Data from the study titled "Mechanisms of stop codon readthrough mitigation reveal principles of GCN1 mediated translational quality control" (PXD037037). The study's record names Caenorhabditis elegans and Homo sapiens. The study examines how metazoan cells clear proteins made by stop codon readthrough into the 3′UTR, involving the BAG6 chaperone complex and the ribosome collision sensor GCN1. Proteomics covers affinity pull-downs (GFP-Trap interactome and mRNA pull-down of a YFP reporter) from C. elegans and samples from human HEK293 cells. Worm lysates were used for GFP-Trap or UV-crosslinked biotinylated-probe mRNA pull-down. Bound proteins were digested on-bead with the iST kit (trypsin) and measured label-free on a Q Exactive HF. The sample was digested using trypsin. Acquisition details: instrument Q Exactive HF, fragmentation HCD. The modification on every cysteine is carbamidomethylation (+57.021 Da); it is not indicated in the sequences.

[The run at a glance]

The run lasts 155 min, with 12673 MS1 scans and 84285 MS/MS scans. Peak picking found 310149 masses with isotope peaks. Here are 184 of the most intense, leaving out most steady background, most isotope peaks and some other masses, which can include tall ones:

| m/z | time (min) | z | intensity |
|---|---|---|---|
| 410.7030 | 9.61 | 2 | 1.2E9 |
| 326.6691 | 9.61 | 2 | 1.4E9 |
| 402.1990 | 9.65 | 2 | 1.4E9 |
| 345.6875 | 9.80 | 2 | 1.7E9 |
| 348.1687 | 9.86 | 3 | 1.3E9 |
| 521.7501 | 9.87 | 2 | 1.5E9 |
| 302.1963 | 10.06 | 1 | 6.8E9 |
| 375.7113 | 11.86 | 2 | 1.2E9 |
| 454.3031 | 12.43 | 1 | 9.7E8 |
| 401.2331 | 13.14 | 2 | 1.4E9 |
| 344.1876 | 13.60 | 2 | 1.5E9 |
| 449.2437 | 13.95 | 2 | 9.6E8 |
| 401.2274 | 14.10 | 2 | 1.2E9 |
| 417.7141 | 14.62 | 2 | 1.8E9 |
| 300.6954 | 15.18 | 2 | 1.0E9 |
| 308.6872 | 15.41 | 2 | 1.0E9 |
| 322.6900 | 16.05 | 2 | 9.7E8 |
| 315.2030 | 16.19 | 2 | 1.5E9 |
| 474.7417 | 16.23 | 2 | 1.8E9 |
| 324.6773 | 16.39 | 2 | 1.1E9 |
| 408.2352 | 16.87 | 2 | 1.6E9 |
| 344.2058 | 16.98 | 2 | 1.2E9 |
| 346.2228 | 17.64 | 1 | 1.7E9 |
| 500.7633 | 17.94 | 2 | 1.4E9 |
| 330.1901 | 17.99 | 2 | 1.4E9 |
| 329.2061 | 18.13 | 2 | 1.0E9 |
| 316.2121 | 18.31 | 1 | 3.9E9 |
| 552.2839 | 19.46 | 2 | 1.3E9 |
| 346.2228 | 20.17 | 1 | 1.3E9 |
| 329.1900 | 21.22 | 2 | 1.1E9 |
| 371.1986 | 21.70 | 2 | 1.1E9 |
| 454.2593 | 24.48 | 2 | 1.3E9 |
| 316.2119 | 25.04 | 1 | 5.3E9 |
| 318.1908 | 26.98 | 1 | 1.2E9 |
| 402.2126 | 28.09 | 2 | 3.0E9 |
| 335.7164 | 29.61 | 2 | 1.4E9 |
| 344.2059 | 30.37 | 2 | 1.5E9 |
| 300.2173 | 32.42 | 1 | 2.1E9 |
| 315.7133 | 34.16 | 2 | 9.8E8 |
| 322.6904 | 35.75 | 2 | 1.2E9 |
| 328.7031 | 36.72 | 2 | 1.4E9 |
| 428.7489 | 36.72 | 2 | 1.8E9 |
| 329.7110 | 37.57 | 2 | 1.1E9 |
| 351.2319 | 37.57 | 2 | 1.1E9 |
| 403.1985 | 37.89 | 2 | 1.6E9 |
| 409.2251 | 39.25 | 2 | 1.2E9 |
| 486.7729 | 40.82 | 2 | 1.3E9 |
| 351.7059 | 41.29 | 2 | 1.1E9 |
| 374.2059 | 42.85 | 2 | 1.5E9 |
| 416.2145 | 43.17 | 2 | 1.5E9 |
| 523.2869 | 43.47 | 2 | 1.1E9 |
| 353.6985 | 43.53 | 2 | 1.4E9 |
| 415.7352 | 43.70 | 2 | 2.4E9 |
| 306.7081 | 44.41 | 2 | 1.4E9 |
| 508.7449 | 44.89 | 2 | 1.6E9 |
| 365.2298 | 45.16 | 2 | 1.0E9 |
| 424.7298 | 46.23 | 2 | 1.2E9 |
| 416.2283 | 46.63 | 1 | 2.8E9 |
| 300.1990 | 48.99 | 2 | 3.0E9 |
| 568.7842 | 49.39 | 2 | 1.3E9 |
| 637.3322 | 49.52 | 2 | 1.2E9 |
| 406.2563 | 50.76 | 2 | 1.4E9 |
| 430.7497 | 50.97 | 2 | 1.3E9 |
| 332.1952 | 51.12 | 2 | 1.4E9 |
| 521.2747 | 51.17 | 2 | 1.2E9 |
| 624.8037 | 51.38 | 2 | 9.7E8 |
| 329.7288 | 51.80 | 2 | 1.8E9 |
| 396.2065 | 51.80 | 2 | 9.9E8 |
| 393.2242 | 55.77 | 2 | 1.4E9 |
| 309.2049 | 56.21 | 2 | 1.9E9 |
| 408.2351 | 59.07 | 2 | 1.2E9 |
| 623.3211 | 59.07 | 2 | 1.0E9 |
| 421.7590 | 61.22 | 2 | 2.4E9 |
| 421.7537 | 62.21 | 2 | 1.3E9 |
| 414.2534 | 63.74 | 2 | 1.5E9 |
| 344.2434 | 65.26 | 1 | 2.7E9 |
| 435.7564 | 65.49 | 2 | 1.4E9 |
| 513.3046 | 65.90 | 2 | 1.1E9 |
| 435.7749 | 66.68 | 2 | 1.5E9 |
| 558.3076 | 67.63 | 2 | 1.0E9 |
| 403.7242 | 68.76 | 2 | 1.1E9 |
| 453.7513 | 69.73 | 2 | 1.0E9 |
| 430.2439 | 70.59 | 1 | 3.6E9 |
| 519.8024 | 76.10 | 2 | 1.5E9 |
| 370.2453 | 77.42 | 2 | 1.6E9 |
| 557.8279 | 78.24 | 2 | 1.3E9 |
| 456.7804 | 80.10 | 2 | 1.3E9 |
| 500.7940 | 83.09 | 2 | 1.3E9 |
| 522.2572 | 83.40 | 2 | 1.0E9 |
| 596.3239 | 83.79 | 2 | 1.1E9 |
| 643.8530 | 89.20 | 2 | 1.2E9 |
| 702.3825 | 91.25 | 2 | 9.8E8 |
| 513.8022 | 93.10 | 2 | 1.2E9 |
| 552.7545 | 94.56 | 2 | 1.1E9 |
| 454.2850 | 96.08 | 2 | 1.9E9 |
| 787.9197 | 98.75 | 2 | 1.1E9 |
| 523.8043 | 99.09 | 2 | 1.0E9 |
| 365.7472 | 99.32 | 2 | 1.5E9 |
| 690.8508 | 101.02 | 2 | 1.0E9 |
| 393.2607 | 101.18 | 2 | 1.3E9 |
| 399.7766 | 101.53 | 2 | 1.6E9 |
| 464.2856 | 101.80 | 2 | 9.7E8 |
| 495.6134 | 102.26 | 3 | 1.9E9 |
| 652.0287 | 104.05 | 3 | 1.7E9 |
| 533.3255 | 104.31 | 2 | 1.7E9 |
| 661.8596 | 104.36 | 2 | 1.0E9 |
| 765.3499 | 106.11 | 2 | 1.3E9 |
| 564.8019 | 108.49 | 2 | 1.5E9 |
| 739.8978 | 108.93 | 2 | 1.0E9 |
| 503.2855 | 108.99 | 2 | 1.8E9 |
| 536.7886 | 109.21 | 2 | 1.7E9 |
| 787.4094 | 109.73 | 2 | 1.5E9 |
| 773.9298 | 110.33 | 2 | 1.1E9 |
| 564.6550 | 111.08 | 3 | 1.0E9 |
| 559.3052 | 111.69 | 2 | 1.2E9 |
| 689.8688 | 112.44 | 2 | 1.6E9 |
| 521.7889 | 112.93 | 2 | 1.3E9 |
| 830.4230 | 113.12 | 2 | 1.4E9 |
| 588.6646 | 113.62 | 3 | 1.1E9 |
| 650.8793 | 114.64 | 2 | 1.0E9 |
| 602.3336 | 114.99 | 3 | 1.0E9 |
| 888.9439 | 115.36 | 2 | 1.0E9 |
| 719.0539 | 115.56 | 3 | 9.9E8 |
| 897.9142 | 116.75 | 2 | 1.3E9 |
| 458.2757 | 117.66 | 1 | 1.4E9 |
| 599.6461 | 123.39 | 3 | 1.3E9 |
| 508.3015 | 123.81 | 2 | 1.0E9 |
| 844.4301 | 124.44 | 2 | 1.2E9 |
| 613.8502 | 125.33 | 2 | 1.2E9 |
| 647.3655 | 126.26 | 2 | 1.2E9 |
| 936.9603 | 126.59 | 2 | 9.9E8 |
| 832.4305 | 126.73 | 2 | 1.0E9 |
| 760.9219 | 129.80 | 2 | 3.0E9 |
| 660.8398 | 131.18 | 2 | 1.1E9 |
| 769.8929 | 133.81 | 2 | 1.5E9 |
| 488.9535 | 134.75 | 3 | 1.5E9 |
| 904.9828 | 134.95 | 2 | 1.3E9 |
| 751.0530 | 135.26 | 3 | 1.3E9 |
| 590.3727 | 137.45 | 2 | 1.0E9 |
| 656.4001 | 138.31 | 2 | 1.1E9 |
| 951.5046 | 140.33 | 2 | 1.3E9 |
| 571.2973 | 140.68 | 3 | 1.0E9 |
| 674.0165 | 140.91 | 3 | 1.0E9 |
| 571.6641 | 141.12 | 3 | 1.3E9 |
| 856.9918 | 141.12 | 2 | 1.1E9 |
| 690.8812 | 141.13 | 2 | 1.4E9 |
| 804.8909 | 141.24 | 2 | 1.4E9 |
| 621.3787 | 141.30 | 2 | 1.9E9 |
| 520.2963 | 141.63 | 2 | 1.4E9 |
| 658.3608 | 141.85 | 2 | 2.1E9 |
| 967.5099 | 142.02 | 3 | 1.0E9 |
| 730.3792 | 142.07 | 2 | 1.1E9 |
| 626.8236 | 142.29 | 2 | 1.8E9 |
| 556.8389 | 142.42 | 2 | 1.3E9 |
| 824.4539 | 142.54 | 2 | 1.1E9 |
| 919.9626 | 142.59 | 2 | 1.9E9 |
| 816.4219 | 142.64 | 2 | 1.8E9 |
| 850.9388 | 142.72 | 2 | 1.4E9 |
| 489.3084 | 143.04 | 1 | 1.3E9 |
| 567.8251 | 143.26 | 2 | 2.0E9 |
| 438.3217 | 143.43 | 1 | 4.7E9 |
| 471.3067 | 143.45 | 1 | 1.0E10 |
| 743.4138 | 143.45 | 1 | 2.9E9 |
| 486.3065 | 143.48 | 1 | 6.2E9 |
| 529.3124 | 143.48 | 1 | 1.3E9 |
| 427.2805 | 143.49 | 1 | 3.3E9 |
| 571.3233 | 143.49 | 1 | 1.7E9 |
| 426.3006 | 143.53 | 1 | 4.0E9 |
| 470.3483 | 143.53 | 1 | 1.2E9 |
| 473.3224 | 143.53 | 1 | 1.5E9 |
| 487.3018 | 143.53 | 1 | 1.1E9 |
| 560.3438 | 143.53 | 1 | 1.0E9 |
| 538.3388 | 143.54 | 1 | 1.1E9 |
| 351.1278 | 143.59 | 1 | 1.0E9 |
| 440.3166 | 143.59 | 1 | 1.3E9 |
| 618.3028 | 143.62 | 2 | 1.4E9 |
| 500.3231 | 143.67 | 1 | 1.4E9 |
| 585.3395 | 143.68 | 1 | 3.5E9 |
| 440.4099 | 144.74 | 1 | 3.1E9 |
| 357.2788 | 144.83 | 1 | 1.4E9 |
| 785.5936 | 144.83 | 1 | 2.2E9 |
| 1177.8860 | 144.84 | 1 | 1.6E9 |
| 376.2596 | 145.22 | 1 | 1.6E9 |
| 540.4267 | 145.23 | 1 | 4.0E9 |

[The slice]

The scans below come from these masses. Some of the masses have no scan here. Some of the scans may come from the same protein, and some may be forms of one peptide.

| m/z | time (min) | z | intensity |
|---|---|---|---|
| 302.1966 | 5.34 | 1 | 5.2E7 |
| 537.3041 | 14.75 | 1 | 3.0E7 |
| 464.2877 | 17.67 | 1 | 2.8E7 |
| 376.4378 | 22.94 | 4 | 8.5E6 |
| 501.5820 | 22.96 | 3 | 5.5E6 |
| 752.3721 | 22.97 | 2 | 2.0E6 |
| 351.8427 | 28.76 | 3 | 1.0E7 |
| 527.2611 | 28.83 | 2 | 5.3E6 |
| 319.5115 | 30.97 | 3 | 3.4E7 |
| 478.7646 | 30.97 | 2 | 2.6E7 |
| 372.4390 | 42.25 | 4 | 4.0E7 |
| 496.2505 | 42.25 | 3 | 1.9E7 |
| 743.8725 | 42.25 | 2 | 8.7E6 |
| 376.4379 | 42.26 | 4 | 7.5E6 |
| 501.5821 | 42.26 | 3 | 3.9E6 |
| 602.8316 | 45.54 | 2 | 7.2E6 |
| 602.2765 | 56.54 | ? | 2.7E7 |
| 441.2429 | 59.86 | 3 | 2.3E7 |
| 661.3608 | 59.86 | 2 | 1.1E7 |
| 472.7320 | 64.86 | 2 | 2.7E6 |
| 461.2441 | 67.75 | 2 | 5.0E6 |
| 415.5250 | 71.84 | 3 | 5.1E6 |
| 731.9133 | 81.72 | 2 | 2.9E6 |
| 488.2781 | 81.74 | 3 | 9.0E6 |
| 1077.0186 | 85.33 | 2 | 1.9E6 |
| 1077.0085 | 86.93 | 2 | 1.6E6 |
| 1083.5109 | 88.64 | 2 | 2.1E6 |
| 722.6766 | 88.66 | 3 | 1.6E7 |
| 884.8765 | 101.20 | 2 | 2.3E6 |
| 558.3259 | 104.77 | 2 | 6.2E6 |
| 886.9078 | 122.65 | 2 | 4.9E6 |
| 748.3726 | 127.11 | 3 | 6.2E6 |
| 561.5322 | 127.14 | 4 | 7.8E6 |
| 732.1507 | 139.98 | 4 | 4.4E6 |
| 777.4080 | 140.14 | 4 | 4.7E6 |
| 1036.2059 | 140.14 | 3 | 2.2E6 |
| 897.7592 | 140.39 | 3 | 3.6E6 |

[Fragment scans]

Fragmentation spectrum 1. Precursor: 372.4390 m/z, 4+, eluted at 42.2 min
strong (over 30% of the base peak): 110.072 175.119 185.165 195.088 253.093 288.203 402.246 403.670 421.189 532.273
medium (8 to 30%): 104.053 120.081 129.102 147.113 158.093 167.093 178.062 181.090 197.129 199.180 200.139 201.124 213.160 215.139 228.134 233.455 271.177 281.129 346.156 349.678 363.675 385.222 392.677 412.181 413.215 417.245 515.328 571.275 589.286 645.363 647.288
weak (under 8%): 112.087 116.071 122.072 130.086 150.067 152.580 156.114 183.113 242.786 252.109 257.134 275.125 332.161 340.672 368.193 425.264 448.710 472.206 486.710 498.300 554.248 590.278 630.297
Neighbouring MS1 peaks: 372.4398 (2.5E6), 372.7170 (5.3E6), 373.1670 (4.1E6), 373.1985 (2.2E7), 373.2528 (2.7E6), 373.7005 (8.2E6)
Best match: GHGHTVHDMINLR (firm, 99%)
Protein: Alkyldihydroxyacetonephosphate synthase (ads-1, O45218)
Marked peaks:
  104.05 immonium M
  110.07 immonium H
  112.09 immonium R-NH3
  158.09 y1-NH3
  167.09 a2
  175.12 y1
  183.11 internal-TV-H2O
  195.09 b2
  200.14 internal-IN-CO
  201.12 internal-TV
  228.13 internal-IN
  242.79 b7+++
  252.11 b3
  253.09 internal-HD
  271.18 y2-NH3
  281.13 b8+++
  288.20 y2
  363.68 b7++
  385.22 y3-NH3
  402.25 y3
  412.18 b8-H2O++
  421.19 b8++
  472.21 b5-H2O
  486.71 b9++
  498.30 y4-NH3
  515.33 y4
  571.28 b6-H2O
  589.29 b6

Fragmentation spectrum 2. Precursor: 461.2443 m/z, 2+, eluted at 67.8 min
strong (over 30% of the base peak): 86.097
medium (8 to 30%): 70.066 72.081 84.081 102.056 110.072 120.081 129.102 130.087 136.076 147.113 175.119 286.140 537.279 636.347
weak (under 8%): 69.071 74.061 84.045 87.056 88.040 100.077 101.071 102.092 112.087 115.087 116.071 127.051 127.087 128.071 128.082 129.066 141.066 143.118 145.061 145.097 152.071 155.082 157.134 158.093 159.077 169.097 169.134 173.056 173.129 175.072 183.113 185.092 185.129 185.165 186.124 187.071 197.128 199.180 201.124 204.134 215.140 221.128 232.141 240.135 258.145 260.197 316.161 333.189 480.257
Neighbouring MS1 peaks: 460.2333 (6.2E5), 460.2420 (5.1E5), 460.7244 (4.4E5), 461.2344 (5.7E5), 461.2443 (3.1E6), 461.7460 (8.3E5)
Best match: GDIVGFTGR (firm, 99%)
Protein: Lysine--tRNA ligase (kars-1, Q22099)
Marked peaks:
  72.08 immonium V
  74.06 immonium T
  86.10 immonium L/I
  88.04 immonium D
  112.09 immonium R-NH3
  120.08 immonium F
  141.07 internal-TG-H2O
  145.06 a2
  158.09 y1-NH3
  159.08 internal-TG
  173.06 b2
  175.12 y1
  232.14 y2
  258.15 a3
  286.14 b3
  316.16 y3-NH3
  333.19 y3
  480.26 y4
  537.28 y5
  636.35 y6

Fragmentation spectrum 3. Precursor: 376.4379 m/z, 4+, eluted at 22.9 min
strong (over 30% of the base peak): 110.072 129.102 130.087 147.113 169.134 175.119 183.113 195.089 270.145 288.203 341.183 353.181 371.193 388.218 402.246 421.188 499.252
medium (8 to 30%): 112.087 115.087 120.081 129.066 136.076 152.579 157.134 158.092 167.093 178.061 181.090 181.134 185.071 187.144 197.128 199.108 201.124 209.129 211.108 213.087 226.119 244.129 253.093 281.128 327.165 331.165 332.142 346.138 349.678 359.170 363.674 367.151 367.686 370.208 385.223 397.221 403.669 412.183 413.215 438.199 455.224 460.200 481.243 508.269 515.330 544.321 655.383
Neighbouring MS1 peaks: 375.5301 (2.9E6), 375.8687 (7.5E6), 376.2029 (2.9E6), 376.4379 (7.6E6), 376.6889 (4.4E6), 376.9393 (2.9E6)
Compared with scan 1, the neutral mass is about 16.00 Da heavier. Recurring here: that scan's b2, b7++, b8++, b8+++, y1, y2, y3 and y4.
Best match: GHGHTVHDM(+15.99)INLR (firm, 99%)
Protein: Alkyldihydroxyacetonephosphate synthase (ads-1, O45218)
Marked peaks:
  110.07 immonium H
  112.09 immonium R-NH3
  158.09 y1-NH3
  167.09 a2
  175.12 y1
  195.09 b2
  281.13 b8+++
  288.20 y2
  363.67 b7++
  385.22 y3-NH3
  402.25 y3
  412.18 b8-H2O++
  421.19 b8++
  515.33 y4

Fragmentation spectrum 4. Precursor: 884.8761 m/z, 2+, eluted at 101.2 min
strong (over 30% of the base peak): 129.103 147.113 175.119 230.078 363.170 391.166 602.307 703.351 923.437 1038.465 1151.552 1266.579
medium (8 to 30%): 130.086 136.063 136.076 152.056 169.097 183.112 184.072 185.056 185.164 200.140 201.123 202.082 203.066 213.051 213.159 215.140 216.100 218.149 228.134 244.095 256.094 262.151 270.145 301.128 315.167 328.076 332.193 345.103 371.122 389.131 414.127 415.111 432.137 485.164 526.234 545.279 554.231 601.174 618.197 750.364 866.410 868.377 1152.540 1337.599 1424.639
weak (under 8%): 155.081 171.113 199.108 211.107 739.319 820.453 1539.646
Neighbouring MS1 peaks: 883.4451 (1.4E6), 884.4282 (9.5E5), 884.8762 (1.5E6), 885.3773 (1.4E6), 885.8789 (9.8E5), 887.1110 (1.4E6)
Best match: NDDSADIDGYTGPWSR (firm, 99%)
Protein: Pre-mRNA-processing factor 17 (prp-17, O44729)
Marked peaks:
  136.08 immonium Y
  155.08 internal-GP
  175.12 y1
  185.06 internal-DS-H2O
  202.08 a2
  203.07 internal-DS
  213.05 b2-NH3
  230.08 b2
  262.15 y2
  328.08 b3-NH3
  345.10 b3
  389.13 internal-DDSA
  414.13 b4-H2O
  415.11 b4-NH3
  432.14 b4
  485.16 b5-H2O
  545.28 y4
  601.17 b6-NH3
  602.31 y5
  618.20 b6
  703.35 y6
  866.41 y7
  923.44 y8
  1038.47 y9
  1151.55 y10
  1266.58 y11
  1337.60 y12
  1424.64 y13
  1539.65 y14

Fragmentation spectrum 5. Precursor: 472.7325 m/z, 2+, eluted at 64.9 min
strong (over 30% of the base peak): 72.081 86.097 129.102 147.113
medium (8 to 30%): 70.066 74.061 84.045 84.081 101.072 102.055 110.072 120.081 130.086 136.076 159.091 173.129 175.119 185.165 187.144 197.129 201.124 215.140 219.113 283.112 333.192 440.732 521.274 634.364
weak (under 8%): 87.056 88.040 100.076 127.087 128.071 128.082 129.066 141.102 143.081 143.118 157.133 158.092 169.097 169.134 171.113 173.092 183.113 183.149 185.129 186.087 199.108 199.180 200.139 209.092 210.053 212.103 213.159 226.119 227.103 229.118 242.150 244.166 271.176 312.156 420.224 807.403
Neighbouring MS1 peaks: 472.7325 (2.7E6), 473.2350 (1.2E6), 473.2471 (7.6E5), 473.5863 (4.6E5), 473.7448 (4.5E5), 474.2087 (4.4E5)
Best match: M(+15.99)YITSWK (firm, 99%)
Protein: Alkyldihydroxyacetonephosphate synthase (ads-1, O45218)
Marked peaks:
  74.06 immonium T
  84.08 immonium K-NH3
  86.10 immonium L/I
  129.10 y1-H2O
  130.09 y1-NH3
  136.08 immonium Y
  147.11 y1
  159.09 immonium W
  283.11 a2
  333.19 y2
  420.22 y3
  440.73 parent-CH4SO++
  521.27 y4
  634.36 y5

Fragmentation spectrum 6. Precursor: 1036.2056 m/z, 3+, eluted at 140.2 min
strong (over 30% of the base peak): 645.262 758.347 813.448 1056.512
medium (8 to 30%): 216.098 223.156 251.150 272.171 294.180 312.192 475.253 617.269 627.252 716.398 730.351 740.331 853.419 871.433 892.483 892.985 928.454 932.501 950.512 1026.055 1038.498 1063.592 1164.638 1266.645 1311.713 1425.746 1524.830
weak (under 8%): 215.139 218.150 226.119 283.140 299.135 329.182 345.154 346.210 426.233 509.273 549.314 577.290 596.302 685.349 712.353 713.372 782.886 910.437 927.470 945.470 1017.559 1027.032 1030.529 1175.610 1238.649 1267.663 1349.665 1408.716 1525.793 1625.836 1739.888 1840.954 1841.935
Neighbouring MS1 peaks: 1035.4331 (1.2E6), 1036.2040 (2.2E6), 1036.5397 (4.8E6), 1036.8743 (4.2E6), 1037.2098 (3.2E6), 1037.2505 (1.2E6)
Best match: ESAGYHILGQPITNTVNFTLHPGAIEQAK (firm, 99%)
Protein: tRNA (guanine(26)-N(2))-dimethyltransferase (trm-1, Q23270)
Marked peaks:
  215.14 internal-IT
  216.10 internal-TN
  218.15 y2
  223.16 internal-HI-CO
  226.12 internal-QP
  251.15 internal-HI
  283.14 internal-GQP
  294.18 internal-PIT-H2O
  312.19 internal-PIT
  329.18 y3-NH3
  346.21 y3
  426.23 internal-PITN
  475.25 y4
  577.29 b11++
  596.30 internal-PGAIEQ
  617.27 a6
  627.25 b6-H2O
  645.26 b6
  713.37 y13++
  716.40 y7
  730.35 a7
  740.33 b7-H2O
  758.35 b7
  782.89 b15-H2O++
  813.45 y8
  853.42 b8-H2O
  871.43 b8
  910.44 b9-H2O
  928.45 b9
  932.50 y9-H2O
  950.51 y9
  1026.06 y19++
  1030.53 parent-NH3+++
  1038.50 b10-H2O
  1056.51 b10
  1063.59 y10
  1164.64 y11
  1238.65 a12
  1266.65 b12
  1311.71 y12
  1408.72 y13-NH3
  1425.75 y13
  1524.83 y14
  1739.89 y16
  1840.95 y17

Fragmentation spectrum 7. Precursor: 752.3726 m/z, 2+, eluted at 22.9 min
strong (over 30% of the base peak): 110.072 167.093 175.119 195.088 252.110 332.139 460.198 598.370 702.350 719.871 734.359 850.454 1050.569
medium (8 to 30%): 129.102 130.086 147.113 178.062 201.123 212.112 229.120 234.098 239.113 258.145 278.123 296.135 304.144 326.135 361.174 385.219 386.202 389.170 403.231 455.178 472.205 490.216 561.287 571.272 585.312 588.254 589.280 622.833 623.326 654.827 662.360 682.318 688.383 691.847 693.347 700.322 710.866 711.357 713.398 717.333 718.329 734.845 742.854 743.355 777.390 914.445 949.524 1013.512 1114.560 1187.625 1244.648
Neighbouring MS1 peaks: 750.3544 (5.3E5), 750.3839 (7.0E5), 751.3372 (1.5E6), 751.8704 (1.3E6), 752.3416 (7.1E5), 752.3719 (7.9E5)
Best match: GHGHTVHDM(+15.99)INLR selected as M+1 (firm, 99%)
Protein: Alkyldihydroxyacetonephosphate synthase (ads-1, O45218)
Marked peaks:
  110.07 immonium H
  167.09 a2
  175.12 y1
  195.09 b2
  234.10 b3-H2O
  252.11 b3
  278.12 internal-GHT-H2O
  296.14 internal-GHT
  361.17 a4
  385.22 y3-NH3
  389.17 b4
  472.21 b5-H2O
  490.22 b5
  561.29 a6
  571.27 b6-H2O
  589.28 b6
  654.83 y11++
  662.36 y5
  719.87 parent-CH4SO++
  742.85 parent-H2O++
  743.36 parent-NH3++
  777.39 y6
  850.45 y7-CH4SO
  914.45 y7
  949.52 y8-CH4SO
  1013.51 y8
  1050.57 y9-CH4SO
  1114.56 y9
  1187.63 y10-CH4SO
  1244.65 y11-CH4SO

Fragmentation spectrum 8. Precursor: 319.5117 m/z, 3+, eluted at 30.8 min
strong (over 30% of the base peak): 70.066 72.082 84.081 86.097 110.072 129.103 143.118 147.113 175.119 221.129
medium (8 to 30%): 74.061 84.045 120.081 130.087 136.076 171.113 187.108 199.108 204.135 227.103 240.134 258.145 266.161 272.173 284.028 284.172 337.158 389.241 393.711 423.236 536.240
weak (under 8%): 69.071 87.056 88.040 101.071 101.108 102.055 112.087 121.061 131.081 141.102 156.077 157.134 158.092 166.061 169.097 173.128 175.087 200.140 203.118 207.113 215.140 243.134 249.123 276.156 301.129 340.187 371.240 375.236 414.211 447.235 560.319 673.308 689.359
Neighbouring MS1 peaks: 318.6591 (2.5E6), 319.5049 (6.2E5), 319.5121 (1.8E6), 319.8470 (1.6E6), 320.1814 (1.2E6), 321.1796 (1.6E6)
Best match: VAPELYHK (firm, 99%)
Protein: Lysine--tRNA ligase (kars-1, Q22099)
Marked peaks:
  70.07 immonium P
  72.08 immonium V
  74.06 y1++
  84.05 immonium E-H2O
  84.08 immonium K-NH3
  86.10 immonium L/I
  101.11 immonium K
  102.06 immonium E
  110.07 immonium H
  129.10 y1-H2O
  130.09 y1-NH3
  136.08 immonium Y
  141.10 internal-AP-CO
  143.12 a2
  147.11 y1
  169.10 internal-AP
  171.11 b2
  199.11 internal-PE-CO
  215.14 internal-EL-CO
  227.10 internal-PE
  243.13 internal-EL
  266.16 y2-H2O
  284.17 y2
  301.13 internal-YH
  340.19 internal-PEL
  393.71 y6++
  414.21 internal-LYH
  447.24 y3
  560.32 y4
  689.36 y5

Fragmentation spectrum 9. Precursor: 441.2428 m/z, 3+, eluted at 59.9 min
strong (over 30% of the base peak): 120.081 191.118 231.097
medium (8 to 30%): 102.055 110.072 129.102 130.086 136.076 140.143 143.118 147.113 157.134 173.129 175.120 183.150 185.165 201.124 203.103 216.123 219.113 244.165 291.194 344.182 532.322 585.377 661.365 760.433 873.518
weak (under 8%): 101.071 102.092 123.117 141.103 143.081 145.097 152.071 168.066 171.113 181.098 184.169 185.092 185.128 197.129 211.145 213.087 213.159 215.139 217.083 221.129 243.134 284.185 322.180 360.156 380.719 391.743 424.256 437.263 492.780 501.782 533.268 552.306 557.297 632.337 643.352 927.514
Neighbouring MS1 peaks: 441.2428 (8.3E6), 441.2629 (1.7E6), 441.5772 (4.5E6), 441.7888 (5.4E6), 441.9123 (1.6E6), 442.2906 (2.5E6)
Best match: AFTELVETQRK (firm, 99%)
Protein: Aldehyde dehydrogenase (alh-4, A0A486WWU7)
Marked peaks:
  101.07 immonium Q
  102.06 immonium E
  120.08 immonium F
  129.10 y1-H2O
  130.09 y1-NH3
  147.11 y1
  185.17 internal-LV-CO
  191.12 a2
  203.10 internal-TE-CO
  213.09 internal-TE-H2O
  213.16 internal-LV
  215.14 internal-EL-CO
  219.11 b2
  231.10 internal-TE
  243.13 internal-EL
  322.18 y5-H2O++
  344.18 internal-TEL
  380.72 y6++
  437.26 y7++
  492.78 y8-H2O++
  501.78 y8++
  532.32 y4
  552.31 y9++
  643.35 b6-H2O
  661.37 parent++
  760.43 y6
  873.52 y7

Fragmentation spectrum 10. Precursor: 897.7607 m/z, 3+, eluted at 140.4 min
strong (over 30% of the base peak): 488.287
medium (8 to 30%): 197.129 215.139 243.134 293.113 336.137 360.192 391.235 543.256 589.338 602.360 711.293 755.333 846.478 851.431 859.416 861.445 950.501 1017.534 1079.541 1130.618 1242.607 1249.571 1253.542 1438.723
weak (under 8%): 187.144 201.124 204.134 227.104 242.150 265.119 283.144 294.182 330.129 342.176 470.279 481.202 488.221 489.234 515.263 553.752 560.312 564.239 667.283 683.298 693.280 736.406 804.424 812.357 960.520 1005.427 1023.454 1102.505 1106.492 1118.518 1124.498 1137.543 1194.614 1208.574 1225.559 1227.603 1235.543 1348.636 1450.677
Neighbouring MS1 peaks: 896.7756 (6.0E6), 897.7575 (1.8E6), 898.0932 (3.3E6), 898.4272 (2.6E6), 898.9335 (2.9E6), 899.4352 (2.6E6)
Best match: IEYHPN(+0.98)GPNTEPVYEVDFTPPFK (good, 95%)
Protein: Lysine--tRNA ligase (kars-1, Q22099)
Marked peaks:
  197.13 internal-PV
  215.14 a2
  227.10 internal-EP
  243.13 b2
  265.12 internal-EY-CO
  293.11 internal-EY
  294.18 y2
  360.19 y6-NH3++
  391.24 y3
  470.28 y4-H2O
  481.20 internal-PN(+0.98)GPN
  488.29 y4
  489.23 internal-EPVY
  515.26 a4
  543.26 b4
  553.75 b10-H2O++
  589.34 y5
  667.28 b12-NH3++
  736.41 y6
  755.33 b6
  812.36 b7
  851.43 y7
  950.50 y8
  1023.45 b9
  1079.54 y9
  1102.51 b19++
  1106.49 b10-H2O
  1124.50 b10
  1235.54 b11-H2O
  1242.61 y10
  1253.54 b11
  1438.72 y12

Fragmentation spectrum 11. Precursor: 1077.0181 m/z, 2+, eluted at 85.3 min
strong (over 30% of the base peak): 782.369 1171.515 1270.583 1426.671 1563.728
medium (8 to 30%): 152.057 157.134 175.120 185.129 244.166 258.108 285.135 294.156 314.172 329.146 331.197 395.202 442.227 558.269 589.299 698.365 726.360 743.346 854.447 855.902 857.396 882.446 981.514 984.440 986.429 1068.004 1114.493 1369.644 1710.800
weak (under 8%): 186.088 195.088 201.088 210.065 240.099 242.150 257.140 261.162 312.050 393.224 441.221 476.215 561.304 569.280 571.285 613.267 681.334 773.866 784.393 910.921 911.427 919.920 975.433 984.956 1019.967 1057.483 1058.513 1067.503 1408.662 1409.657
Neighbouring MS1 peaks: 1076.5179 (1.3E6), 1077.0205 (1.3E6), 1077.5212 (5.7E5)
Best match: LAEQFHGVVGGAENGQYGYR selected as M+1 (firm, 99%)
Protein: Alkyldihydroxyacetonephosphate synthase (ads-1, O45218)
Marked peaks:
  157.13 a2
  175.12 y1
  185.13 b2
  186.09 internal-GQ
  195.09 internal-HG
  201.09 internal-AE
  240.10 internal-EQ-H2O
  257.14 internal-FH-CO
  258.11 internal-EQ
  285.14 internal-FH
  294.16 internal-HGV
  314.17 b3
  329.15 internal-AEQ
  393.22 internal-HGVV
  395.20 y3
  441.22 internal-FHGV
  442.23 b4
  476.22 internal-AEQF
  558.27 y4
  561.30 a5
  571.29 b5-H2O
  589.30 b5
  698.37 a6
  726.36 b6
  743.35 y6
  773.87 y15-NH3++
  782.37 y15++
  854.45 a8
  855.90 y16++
  857.40 y7
  882.45 b8
  910.92 y17-H2O++
  911.43 y17-NH3++
  919.92 y17++
  981.51 b9
  984.44 y18++
  986.43 y8
  1019.97 y19++
  1057.48 y9
  1067.50 parent-H2O++
  1068.00 parent-NH3++
  1114.49 y10
  1171.52 y11
  1270.58 y12
  1369.64 y13
  1408.66 y14-H2O
  1409.66 y14-H2O isotope
  1426.67 y14
  1563.73 y15
  1710.80 y16

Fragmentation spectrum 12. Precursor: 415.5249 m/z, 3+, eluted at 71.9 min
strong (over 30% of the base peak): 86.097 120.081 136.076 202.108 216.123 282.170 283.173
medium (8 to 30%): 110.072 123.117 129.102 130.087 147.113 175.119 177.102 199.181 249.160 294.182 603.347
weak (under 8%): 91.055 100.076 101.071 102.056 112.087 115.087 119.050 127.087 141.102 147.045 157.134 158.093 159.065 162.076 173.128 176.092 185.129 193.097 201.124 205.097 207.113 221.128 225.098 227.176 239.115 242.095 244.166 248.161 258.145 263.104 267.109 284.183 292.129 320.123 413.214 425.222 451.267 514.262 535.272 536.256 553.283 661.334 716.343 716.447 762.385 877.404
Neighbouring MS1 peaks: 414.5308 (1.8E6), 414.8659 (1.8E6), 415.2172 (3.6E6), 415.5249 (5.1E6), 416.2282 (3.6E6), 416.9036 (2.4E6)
Best match: YGFDTFTHEK (firm, 99%)
Protein: Aldehyde dehydrogenase (alh-4, A0A486WWU7)
Marked peaks:
  102.06 immonium E
  110.07 immonium H
  120.08 immonium F
  129.10 y1-H2O
  130.09 y1-NH3
  136.08 immonium Y
  147.11 y1
  193.10 a2
  207.11 y3++
  258.15 y2-H2O
  320.12 internal-GFD
  413.21 y3
  514.26 y4
  661.33 y5
  762.39 y6
  877.40 y7

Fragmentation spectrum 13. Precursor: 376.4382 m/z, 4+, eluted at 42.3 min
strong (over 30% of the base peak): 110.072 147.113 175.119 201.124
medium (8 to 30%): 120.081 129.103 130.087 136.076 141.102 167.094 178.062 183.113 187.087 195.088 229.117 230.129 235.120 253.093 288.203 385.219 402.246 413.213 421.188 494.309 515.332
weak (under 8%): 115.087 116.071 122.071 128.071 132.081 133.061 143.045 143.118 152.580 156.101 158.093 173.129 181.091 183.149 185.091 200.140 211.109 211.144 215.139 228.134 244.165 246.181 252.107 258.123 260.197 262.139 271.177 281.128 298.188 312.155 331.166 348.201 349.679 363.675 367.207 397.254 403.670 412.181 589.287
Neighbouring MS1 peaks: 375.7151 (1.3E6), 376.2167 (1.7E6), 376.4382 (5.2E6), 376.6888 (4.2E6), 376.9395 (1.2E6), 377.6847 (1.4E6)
The same precursor as scan 3, but 19 min later. Shared peaks include that scan's b2, b7++, b8++, b8+++, y1, y2, y3 and y4.
Best match: GHGHTVHDM(+15.99)INLR (firm, 99%)
Protein: Alkyldihydroxyacetonephosphate synthase (ads-1, O45218)
Marked peaks:
  110.07 immonium H
  158.09 y1-NH3
  167.09 a2
  175.12 y1
  195.09 b2
  252.11 b3
  271.18 y2-NH3
  281.13 b8+++
  288.20 y2
  363.68 b7++
  385.22 y3-NH3
  402.25 y3
  412.18 b8-H2O++
  421.19 b8++
  515.33 y4
  589.29 b6

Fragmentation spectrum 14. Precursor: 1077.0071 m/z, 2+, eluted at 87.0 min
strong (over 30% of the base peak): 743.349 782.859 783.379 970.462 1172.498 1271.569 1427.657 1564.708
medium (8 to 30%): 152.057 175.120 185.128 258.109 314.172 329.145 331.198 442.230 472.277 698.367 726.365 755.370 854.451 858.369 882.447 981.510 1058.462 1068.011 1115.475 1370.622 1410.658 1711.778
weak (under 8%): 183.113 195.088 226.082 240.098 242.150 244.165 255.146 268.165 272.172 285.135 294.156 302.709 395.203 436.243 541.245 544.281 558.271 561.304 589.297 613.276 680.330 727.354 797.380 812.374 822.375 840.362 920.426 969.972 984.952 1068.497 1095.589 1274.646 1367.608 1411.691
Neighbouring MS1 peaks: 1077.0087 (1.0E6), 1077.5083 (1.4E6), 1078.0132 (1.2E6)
Best match: LAEQFHGVVGGAEN(+0.98)GQYGYR (firm, 99%)
Protein: Alkyldihydroxyacetonephosphate synthase (ads-1, O45218)
Marked peaks:
  175.12 y1
  185.13 b2
  195.09 internal-HG
  240.10 internal-EQ-H2O
  258.11 internal-EQ
  285.14 internal-FH
  294.16 internal-HGV
  314.17 b3
  329.15 internal-AEQ
  395.20 y3
  442.23 b4
  541.25 y4-NH3
  558.27 y4
  561.30 a5
  589.30 b5
  698.37 a6
  726.37 b6
  743.35 y6
  782.86 y15++
  783.38 b7
  854.45 a8
  858.37 y7
  882.45 b8
  920.43 y17++
  981.51 b9
  984.95 y18++
  1058.46 y9
  1068.01 parent-H2O++
  1068.50 parent-NH3++
  1115.48 y10
  1172.50 y11
  1271.57 y12
  1370.62 y13
  1410.66 b14
  1427.66 y14
  1564.71 y15
  1711.78 y16

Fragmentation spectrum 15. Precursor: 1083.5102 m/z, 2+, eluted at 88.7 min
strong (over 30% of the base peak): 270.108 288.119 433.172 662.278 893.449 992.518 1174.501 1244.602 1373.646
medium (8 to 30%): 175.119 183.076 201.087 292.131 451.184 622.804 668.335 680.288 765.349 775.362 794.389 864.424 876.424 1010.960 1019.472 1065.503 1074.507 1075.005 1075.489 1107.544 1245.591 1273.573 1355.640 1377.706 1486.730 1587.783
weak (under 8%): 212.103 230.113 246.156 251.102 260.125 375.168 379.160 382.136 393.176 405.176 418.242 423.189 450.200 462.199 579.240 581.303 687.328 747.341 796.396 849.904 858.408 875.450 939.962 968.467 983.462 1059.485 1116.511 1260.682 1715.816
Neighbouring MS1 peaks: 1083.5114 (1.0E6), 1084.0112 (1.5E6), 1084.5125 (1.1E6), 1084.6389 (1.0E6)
Best match: (+42.01)-SASYQTIEHDVPQSYRDK (firm, 99%)
Protein: Alkyldihydroxyacetonephosphate synthase (ads-1, O45218)
Marked peaks:
  183.08 b2-H2O
  201.09 b2
  212.10 internal-QT-H2O
  230.11 internal-QT
  251.10 internal-SY
  260.13 a3
  270.11 b3-H2O
  288.12 b3
  292.13 internal-YQ
  375.17 internal-YQT-H2O
  379.16 internal-SYQ
  382.14 internal-EHD
  393.18 internal-YQT
  418.24 y3
  423.19 a4
  433.17 b4-H2O
  450.20 internal-ASYQ
  451.18 b4
  579.24 b5
  581.30 y4
  622.80 y10++
  662.28 b6-H2O
  668.34 y5
  680.29 b6
  687.33 y11++
  747.34 internal-PQSYRD
  775.36 b7-H2O
  794.39 y13++
  796.40 y6
  849.90 y14-NH3++
  876.42 y7-NH3
  893.45 y7
  939.96 y15++
  983.46 y16++
  992.52 y8
  1059.49 b9
  1074.51 parent-H2O++
  1075.01 parent-NH3++
  1107.54 y9
  1174.50 b10
  1244.60 y10
  1273.57 b11
  1355.64 y11-H2O
  1373.65 y11
  1486.73 y12
  1587.78 y13

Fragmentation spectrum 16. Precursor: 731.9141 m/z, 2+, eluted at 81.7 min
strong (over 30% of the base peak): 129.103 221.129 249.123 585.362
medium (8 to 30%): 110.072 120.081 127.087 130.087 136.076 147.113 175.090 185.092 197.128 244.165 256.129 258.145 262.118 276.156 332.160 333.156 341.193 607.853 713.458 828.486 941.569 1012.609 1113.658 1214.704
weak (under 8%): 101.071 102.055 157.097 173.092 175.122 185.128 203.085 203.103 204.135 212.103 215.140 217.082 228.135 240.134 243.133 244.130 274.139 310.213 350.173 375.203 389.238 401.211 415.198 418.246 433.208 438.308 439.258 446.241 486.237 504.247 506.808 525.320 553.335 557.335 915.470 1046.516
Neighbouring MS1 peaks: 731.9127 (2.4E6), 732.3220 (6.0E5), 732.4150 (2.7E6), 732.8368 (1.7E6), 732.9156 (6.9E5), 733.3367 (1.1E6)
Best match: TFTTALDKPVIEK (firm, 99%)
Protein: Aldehyde dehydrogenase (alh-4, A0A486WWU7)
Marked peaks:
  102.06 immonium E
  120.08 immonium F
  129.10 y1-H2O
  130.09 y1-NH3
  147.11 y1
  173.09 internal-TA
  185.09 internal-TT-H2O
  185.13 internal-AL
  197.13 internal-PV
  203.10 internal-TT
  215.14 internal-IE-CO
  221.13 a2
  243.13 internal-IE
  244.13 internal-DK
  249.12 b2
  256.13 internal-TTA-H2O
  258.15 y2-H2O
  274.14 internal-TTA
  276.16 y2
  310.21 internal-PVI
  332.16 b3-H2O
  350.17 b3
  389.24 y3
  433.21 b4-H2O
  438.31 internal-KPVI
  439.26 internal-PVIE
  504.25 b5-H2O
  506.81 y9++
  557.34 y10++
  585.36 y5
  607.85 y11++
  713.46 y6
  828.49 y7
  941.57 y8
  1012.61 y9
  1113.66 y10
  1214.70 y11

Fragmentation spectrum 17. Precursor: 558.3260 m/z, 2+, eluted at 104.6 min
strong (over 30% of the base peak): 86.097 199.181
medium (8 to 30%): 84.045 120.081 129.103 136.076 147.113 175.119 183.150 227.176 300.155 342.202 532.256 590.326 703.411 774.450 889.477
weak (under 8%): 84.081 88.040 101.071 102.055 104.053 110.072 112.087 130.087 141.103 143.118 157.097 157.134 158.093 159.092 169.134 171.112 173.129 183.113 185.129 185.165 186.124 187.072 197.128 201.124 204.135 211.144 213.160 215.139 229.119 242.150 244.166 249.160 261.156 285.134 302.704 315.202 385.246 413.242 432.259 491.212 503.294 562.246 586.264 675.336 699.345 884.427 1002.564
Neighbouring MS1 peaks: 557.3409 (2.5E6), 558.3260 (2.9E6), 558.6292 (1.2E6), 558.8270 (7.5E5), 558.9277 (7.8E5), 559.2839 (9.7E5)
Best match: ILDALSASGLR (firm, 99%)
Protein: tRNA (guanine(26)-N(2))-dimethyltransferase (trm-1, Q23270)
Marked peaks:
  86.10 immonium L/I
  88.04 immonium D
  112.09 immonium R-NH3
  143.12 internal-GL-CO
  157.13 internal-AL-CO
  158.09 y1-NH3
  171.11 internal-GL
  173.13 internal-LS-CO
  175.12 y1
  183.11 internal-LS-H2O
  185.13 internal-AL
  187.07 internal-DA
  199.18 a2
  201.12 internal-LS
  227.18 b2
  229.12 internal-LD
  300.16 internal-LDA
  342.20 b3
  385.25 a4
  413.24 b4
  432.26 y4
  503.29 y5
  590.33 y6
  703.41 y7
  774.45 y8
  889.48 y9
  1002.56 y10
Probably co-isolated: FHTEALQGLLADDNK [z=3] - y1 147.11, y2 261.16, b2 285.13, y4 491.21, y5 562.25, b5 586.26, y6 675.34, b6 699.35, b8 884.43

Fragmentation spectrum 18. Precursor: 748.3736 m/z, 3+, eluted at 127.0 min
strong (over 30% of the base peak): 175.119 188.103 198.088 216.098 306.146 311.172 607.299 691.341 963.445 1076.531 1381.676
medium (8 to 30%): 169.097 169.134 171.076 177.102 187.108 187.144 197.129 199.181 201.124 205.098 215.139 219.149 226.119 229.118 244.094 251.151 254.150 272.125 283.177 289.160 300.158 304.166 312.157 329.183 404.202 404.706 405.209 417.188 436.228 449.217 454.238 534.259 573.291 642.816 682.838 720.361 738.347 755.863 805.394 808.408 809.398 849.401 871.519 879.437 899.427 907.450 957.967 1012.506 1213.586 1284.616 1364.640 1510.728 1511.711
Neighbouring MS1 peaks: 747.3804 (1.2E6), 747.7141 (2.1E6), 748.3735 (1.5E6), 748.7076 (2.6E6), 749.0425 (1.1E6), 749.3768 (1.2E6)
Best match: NTLTGFVEPAHLNEFHFNR (firm, 99%)
Protein: Pre-mRNA-processing factor 17 (prp-17, O44729)
Marked peaks:
  169.10 internal-PA
  175.12 y1
  177.10 internal-GF-CO
  187.14 internal-TL-CO
  188.10 a2
  197.13 internal-TL-H2O
  198.09 b2-H2O
  201.12 internal-VE-CO
  205.10 internal-GF
  215.14 internal-TL
  216.10 b2
  229.12 internal-VE
  244.09 internal-NE
  251.15 internal-HL
  289.16 y2
  304.17 internal-GFV
  306.15 internal-TGF
  311.17 b3-H2O
  312.16 b3-NH3
  329.18 b3
  436.23 y3
  573.29 y4
  607.30 y9++
  642.82 y10++
  691.34 y11++
  720.36 y5
  755.86 y12++
  805.39 y13++
  849.40 y6
  907.45 y15++
  957.97 y16++
  963.45 y7
  1012.51 b10-H2O
  1076.53 y8
  1213.59 y9
  1284.62 y10
  1364.64 y11-NH3
  1381.68 y11
  1510.73 y12

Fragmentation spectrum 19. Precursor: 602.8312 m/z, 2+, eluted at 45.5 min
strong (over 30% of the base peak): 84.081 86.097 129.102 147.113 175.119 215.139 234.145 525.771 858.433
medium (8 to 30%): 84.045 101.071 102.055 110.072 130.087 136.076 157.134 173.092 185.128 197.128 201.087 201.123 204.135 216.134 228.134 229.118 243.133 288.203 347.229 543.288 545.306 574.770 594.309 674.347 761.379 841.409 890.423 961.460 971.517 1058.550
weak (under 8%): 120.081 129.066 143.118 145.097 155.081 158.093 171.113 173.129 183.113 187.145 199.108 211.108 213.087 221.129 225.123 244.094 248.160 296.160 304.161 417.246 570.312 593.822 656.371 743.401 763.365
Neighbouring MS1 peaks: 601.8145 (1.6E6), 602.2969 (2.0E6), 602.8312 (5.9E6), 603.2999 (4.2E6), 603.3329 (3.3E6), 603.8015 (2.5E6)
Best match: RVEASISDISK (firm, 99%)
Protein: Probable prefoldin subunit 6 (pfd-6, P52554)
Marked peaks:
  84.05 immonium E-H2O
  84.08 immonium K-NH3
  86.10 immonium L/I
  102.06 immonium E
  129.10 y1-H2O
  130.09 y1-NH3
  147.11 y1
  173.09 internal-EA-CO
  173.13 internal-SI-CO
  183.11 internal-SI-H2O
  201.09 internal-EA
  201.12 internal-SI
  211.11 internal-VE-H2O
  216.13 y2-H2O
  229.12 internal-VE
  234.15 y2
  347.23 y3
  543.29 b5
  593.82 parent-H2O++
  656.37 b6
  743.40 b7
  841.41 b8-NH3
  858.43 b8
  971.52 b9
  1058.55 b10

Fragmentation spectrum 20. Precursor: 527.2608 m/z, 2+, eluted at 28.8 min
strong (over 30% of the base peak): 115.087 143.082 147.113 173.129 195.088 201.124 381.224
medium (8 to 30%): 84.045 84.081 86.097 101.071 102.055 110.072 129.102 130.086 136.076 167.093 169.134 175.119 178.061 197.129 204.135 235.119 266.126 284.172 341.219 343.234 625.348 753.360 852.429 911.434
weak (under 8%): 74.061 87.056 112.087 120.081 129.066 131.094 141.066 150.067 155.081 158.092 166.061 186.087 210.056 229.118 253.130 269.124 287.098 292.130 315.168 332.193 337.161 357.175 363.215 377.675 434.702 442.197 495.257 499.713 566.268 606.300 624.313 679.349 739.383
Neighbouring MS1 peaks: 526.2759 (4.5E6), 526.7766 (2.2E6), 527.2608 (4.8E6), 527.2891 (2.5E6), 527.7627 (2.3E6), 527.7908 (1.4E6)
Best match: AAGDNPFPHK (firm, 99%)
Protein: Lysine--tRNA ligase (kars-1, Q22099)
Marked peaks:
  84.08 immonium K-NH3
  87.06 immonium N
  110.07 immonium H
  115.09 a2
  120.08 immonium F
  129.10 y1-H2O
  130.09 y1-NH3
  143.08 b2
  147.11 y1
  284.17 y2
  287.10 internal-GDN
  363.22 y3-H2O
  381.22 y3
  625.35 y5
  739.38 y6
  911.43 y8

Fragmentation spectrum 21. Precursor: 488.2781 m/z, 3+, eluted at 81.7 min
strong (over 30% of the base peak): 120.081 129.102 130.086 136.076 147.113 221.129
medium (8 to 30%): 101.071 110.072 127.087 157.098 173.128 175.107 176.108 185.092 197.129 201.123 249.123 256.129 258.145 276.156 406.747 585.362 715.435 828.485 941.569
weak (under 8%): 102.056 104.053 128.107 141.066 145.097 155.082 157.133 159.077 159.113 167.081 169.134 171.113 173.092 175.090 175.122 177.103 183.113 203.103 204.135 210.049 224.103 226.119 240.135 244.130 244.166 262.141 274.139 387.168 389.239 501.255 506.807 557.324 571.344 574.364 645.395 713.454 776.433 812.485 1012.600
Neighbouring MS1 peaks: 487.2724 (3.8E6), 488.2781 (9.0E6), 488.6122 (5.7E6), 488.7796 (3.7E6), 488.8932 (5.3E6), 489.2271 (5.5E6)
Same neutral mass as scan 16, at another charge and at about the same time. The peaks in common include scan 16's y3, y5, y6, y7, y8, y9, y9++ and y10++.
Best match: TFTTALDKPVIEK (firm, 99%)
Protein: Aldehyde dehydrogenase (alh-4, A0A486WWU7)
Marked peaks:
  102.06 immonium E
  120.08 immonium F
  129.10 y1-H2O
  130.09 y1-NH3
  145.10 internal-TA-CO
  147.11 y1
  155.08 internal-TA-H2O
  169.13 internal-PV-CO
  173.09 internal-TA
  175.11 internal-TT-CO
  185.09 internal-TT-H2O
  197.13 internal-PV
  203.10 internal-TT
  221.13 a2
  244.13 internal-DK
  249.12 b2
  256.13 internal-TTA-H2O
  258.15 y2-H2O
  274.14 internal-TTA
  276.16 y2
  389.24 y3
  506.81 y9++
  557.32 y10++
  585.36 y5
  713.45 y6
  828.49 y7
  941.57 y8
  1012.60 y9

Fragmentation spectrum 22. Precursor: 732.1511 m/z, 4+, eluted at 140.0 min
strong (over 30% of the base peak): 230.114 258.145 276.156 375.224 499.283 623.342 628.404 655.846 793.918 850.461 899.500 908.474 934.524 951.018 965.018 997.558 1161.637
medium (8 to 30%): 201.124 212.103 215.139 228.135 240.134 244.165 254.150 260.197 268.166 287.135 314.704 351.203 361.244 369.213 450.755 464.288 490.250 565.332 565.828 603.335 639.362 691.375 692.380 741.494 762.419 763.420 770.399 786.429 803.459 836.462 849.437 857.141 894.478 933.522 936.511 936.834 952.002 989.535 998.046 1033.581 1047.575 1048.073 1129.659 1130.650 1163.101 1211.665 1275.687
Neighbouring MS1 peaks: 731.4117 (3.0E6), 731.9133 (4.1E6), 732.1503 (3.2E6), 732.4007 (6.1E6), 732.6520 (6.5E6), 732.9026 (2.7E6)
Best match: TQGAVLIGGERDRADLYIPPTVLDVEK (good, 90%)
Protein: Aldehyde dehydrogenase (alh-4, A0A486WWU7)
Marked peaks:
  212.10 b2-H2O
  228.14 internal-GAV
  230.11 b2
  258.15 y2-H2O
  276.16 y2
  287.14 b3
  375.22 y3
  450.76 y8++
  490.25 y4
  499.28 y9++
  603.34 y5
  623.34 internal-PPTVLD
  770.40 b15++
  786.43 y7-NH3
  803.46 y7
  899.50 y25+++
  908.47 b17++
  965.02 b18++
  997.56 y9

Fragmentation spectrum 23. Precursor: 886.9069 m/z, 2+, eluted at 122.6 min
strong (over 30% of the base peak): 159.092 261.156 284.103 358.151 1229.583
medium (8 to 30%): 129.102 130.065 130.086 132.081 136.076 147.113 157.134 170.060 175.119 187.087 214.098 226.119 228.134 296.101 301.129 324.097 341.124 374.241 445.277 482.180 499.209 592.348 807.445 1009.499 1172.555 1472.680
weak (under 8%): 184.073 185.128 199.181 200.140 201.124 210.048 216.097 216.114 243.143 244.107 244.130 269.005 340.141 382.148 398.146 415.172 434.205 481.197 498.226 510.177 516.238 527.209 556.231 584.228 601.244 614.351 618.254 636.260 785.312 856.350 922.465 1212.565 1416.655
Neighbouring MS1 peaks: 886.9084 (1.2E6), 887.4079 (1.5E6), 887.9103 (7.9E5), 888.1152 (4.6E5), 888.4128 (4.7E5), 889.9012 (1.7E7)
Best match: WNGWGYSDSQFAINK (firm, 99%)
Protein: Alkyldihydroxyacetonephosphate synthase (ads-1, O45218)
Marked peaks:
  129.10 y1-H2O
  130.09 y1-NH3
  136.08 immonium Y
  147.11 y1
  157.13 internal-AI-CO
  159.09 immonium W
  185.13 internal-AI
  200.14 internal-IN-CO
  216.10 internal-SQ
  216.11 internal-GW-CO
  228.13 internal-IN
  243.14 y2-H2O
  244.11 internal-GW
  244.13 y2-NH3
  261.16 y2
  284.10 b2-NH3
  301.13 b2
  340.14 b3-H2O
  341.12 b3-NH3
  358.15 b3
  374.24 y3
  415.17 internal-NGWG
  434.21 internal-SQFA
  445.28 y4
  527.21 b4-NH3
  584.23 b5-NH3
  592.35 y5
  807.45 y7
  922.47 y8
  1009.50 y9
  1172.56 y10
  1212.57 y11-NH3
  1229.58 y11
  1472.68 y13

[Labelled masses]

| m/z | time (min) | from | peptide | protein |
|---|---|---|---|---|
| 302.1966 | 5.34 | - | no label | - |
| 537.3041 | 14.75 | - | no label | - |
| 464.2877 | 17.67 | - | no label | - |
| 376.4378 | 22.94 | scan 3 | GHGHTVHDM(+15.99)INLR | ads-1 |
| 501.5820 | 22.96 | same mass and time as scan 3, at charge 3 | GHGHTVHDM(+15.99)INLR | ads-1 |
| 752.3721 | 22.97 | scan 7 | GHGHTVHDM(+15.99)INLR selected as M+1 | ads-1 |
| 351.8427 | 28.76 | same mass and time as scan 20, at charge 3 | AAGDNPFPHK | kars-1 |
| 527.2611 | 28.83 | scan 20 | AAGDNPFPHK | kars-1 |
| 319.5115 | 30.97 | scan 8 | VAPELYHK | kars-1 |
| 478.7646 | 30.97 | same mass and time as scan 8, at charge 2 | VAPELYHK | kars-1 |
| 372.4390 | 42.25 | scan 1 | GHGHTVHDMINLR | ads-1 |
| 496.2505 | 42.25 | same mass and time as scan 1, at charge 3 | GHGHTVHDMINLR | ads-1 |
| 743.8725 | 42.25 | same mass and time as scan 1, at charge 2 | GHGHTVHDMINLR | ads-1 |
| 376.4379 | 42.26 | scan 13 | GHGHTVHDM(+15.99)INLR | ads-1 |
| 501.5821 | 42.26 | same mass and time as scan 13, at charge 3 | GHGHTVHDM(+15.99)INLR | ads-1 |
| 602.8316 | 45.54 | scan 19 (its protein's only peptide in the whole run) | RVEASISDISK | pfd-6 (rests on one peptide) |
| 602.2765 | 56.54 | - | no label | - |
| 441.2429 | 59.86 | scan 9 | AFTELVETQRK | alh-4 |
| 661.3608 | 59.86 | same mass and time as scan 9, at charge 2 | AFTELVETQRK | alh-4 |
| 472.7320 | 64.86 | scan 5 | M(+15.99)YITSWK | ads-1 |
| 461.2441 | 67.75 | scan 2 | GDIVGFTGR | kars-1 |
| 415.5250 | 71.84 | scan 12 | YGFDTFTHEK | alh-4 |
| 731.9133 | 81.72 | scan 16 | TFTTALDKPVIEK | alh-4 |
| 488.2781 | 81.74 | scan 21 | TFTTALDKPVIEK | alh-4 |
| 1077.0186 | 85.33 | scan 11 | LAEQFHGVVGGAENGQYGYR selected as M+1 | ads-1 |
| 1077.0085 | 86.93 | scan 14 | LAEQFHGVVGGAEN(+0.98)GQYGYR | ads-1 |
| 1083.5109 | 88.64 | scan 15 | (+42.01)-SASYQTIEHDVPQSYRDK | ads-1 |
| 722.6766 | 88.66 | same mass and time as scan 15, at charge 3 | (+42.01)-SASYQTIEHDVPQSYRDK | ads-1 |
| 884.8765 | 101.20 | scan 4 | NDDSADIDGYTGPWSR | prp-17 |
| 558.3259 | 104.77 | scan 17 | ILDALSASGLR | trm-1 |
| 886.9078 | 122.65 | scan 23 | WNGWGYSDSQFAINK | ads-1 |
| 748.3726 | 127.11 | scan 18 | NTLTGFVEPAHLNEFHFNR | prp-17 |
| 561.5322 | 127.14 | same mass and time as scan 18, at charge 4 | NTLTGFVEPAHLNEFHFNR | prp-17 |
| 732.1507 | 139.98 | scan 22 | TQGAVLIGGERDRADLYIPPTVLDVEK | alh-4 |
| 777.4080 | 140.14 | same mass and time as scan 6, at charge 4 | ESAGYHILGQPITNTVNFTLHPGAIEQAK | trm-1 |
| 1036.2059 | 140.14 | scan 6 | ESAGYHILGQPITNTVNFTLHPGAIEQAK | trm-1 |
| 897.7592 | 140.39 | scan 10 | IEYHPN(+0.98)GPNTEPVYEVDFTPPFK | kars-1 |

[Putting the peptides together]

- Scans 1, 3, 5, 7, 11, 13, 14, 15 and 23: 5 peptides of Alkyldihydroxyacetonephosphate synthase (ads-1, O45218). These scans cover residues 2-19, 23-37, 115-127, 379-385 and 416-435 of its 597 residues.
- Scans 2, 8, 10 and 20: 4 peptides of Lysine--tRNA ligase (kars-1, Q22099). These scans cover residues 69-78, 158-166, 277-284 and 350-372 of its 572 residues.
- Scans 4 and 18: 2 peptides of Pre-mRNA-processing factor 17 (prp-17, O44729). These scans cover residues 92-110 and 164-179 of its 567 residues.
- Scans 6 and 17: 2 peptides of tRNA (guanine(26)-N(2))-dimethyltransferase (trm-1, Q23270). These scans cover residues 94-104 and 459-487 of its 526 residues.
- Scans 9, 12, 16, 21 and 22: 4 peptides of Aldehyde dehydrogenase (alh-4, A0A486WWU7). These scans cover residues 2-12, 89-101, 300-326 and 417-426 of its 495 residues.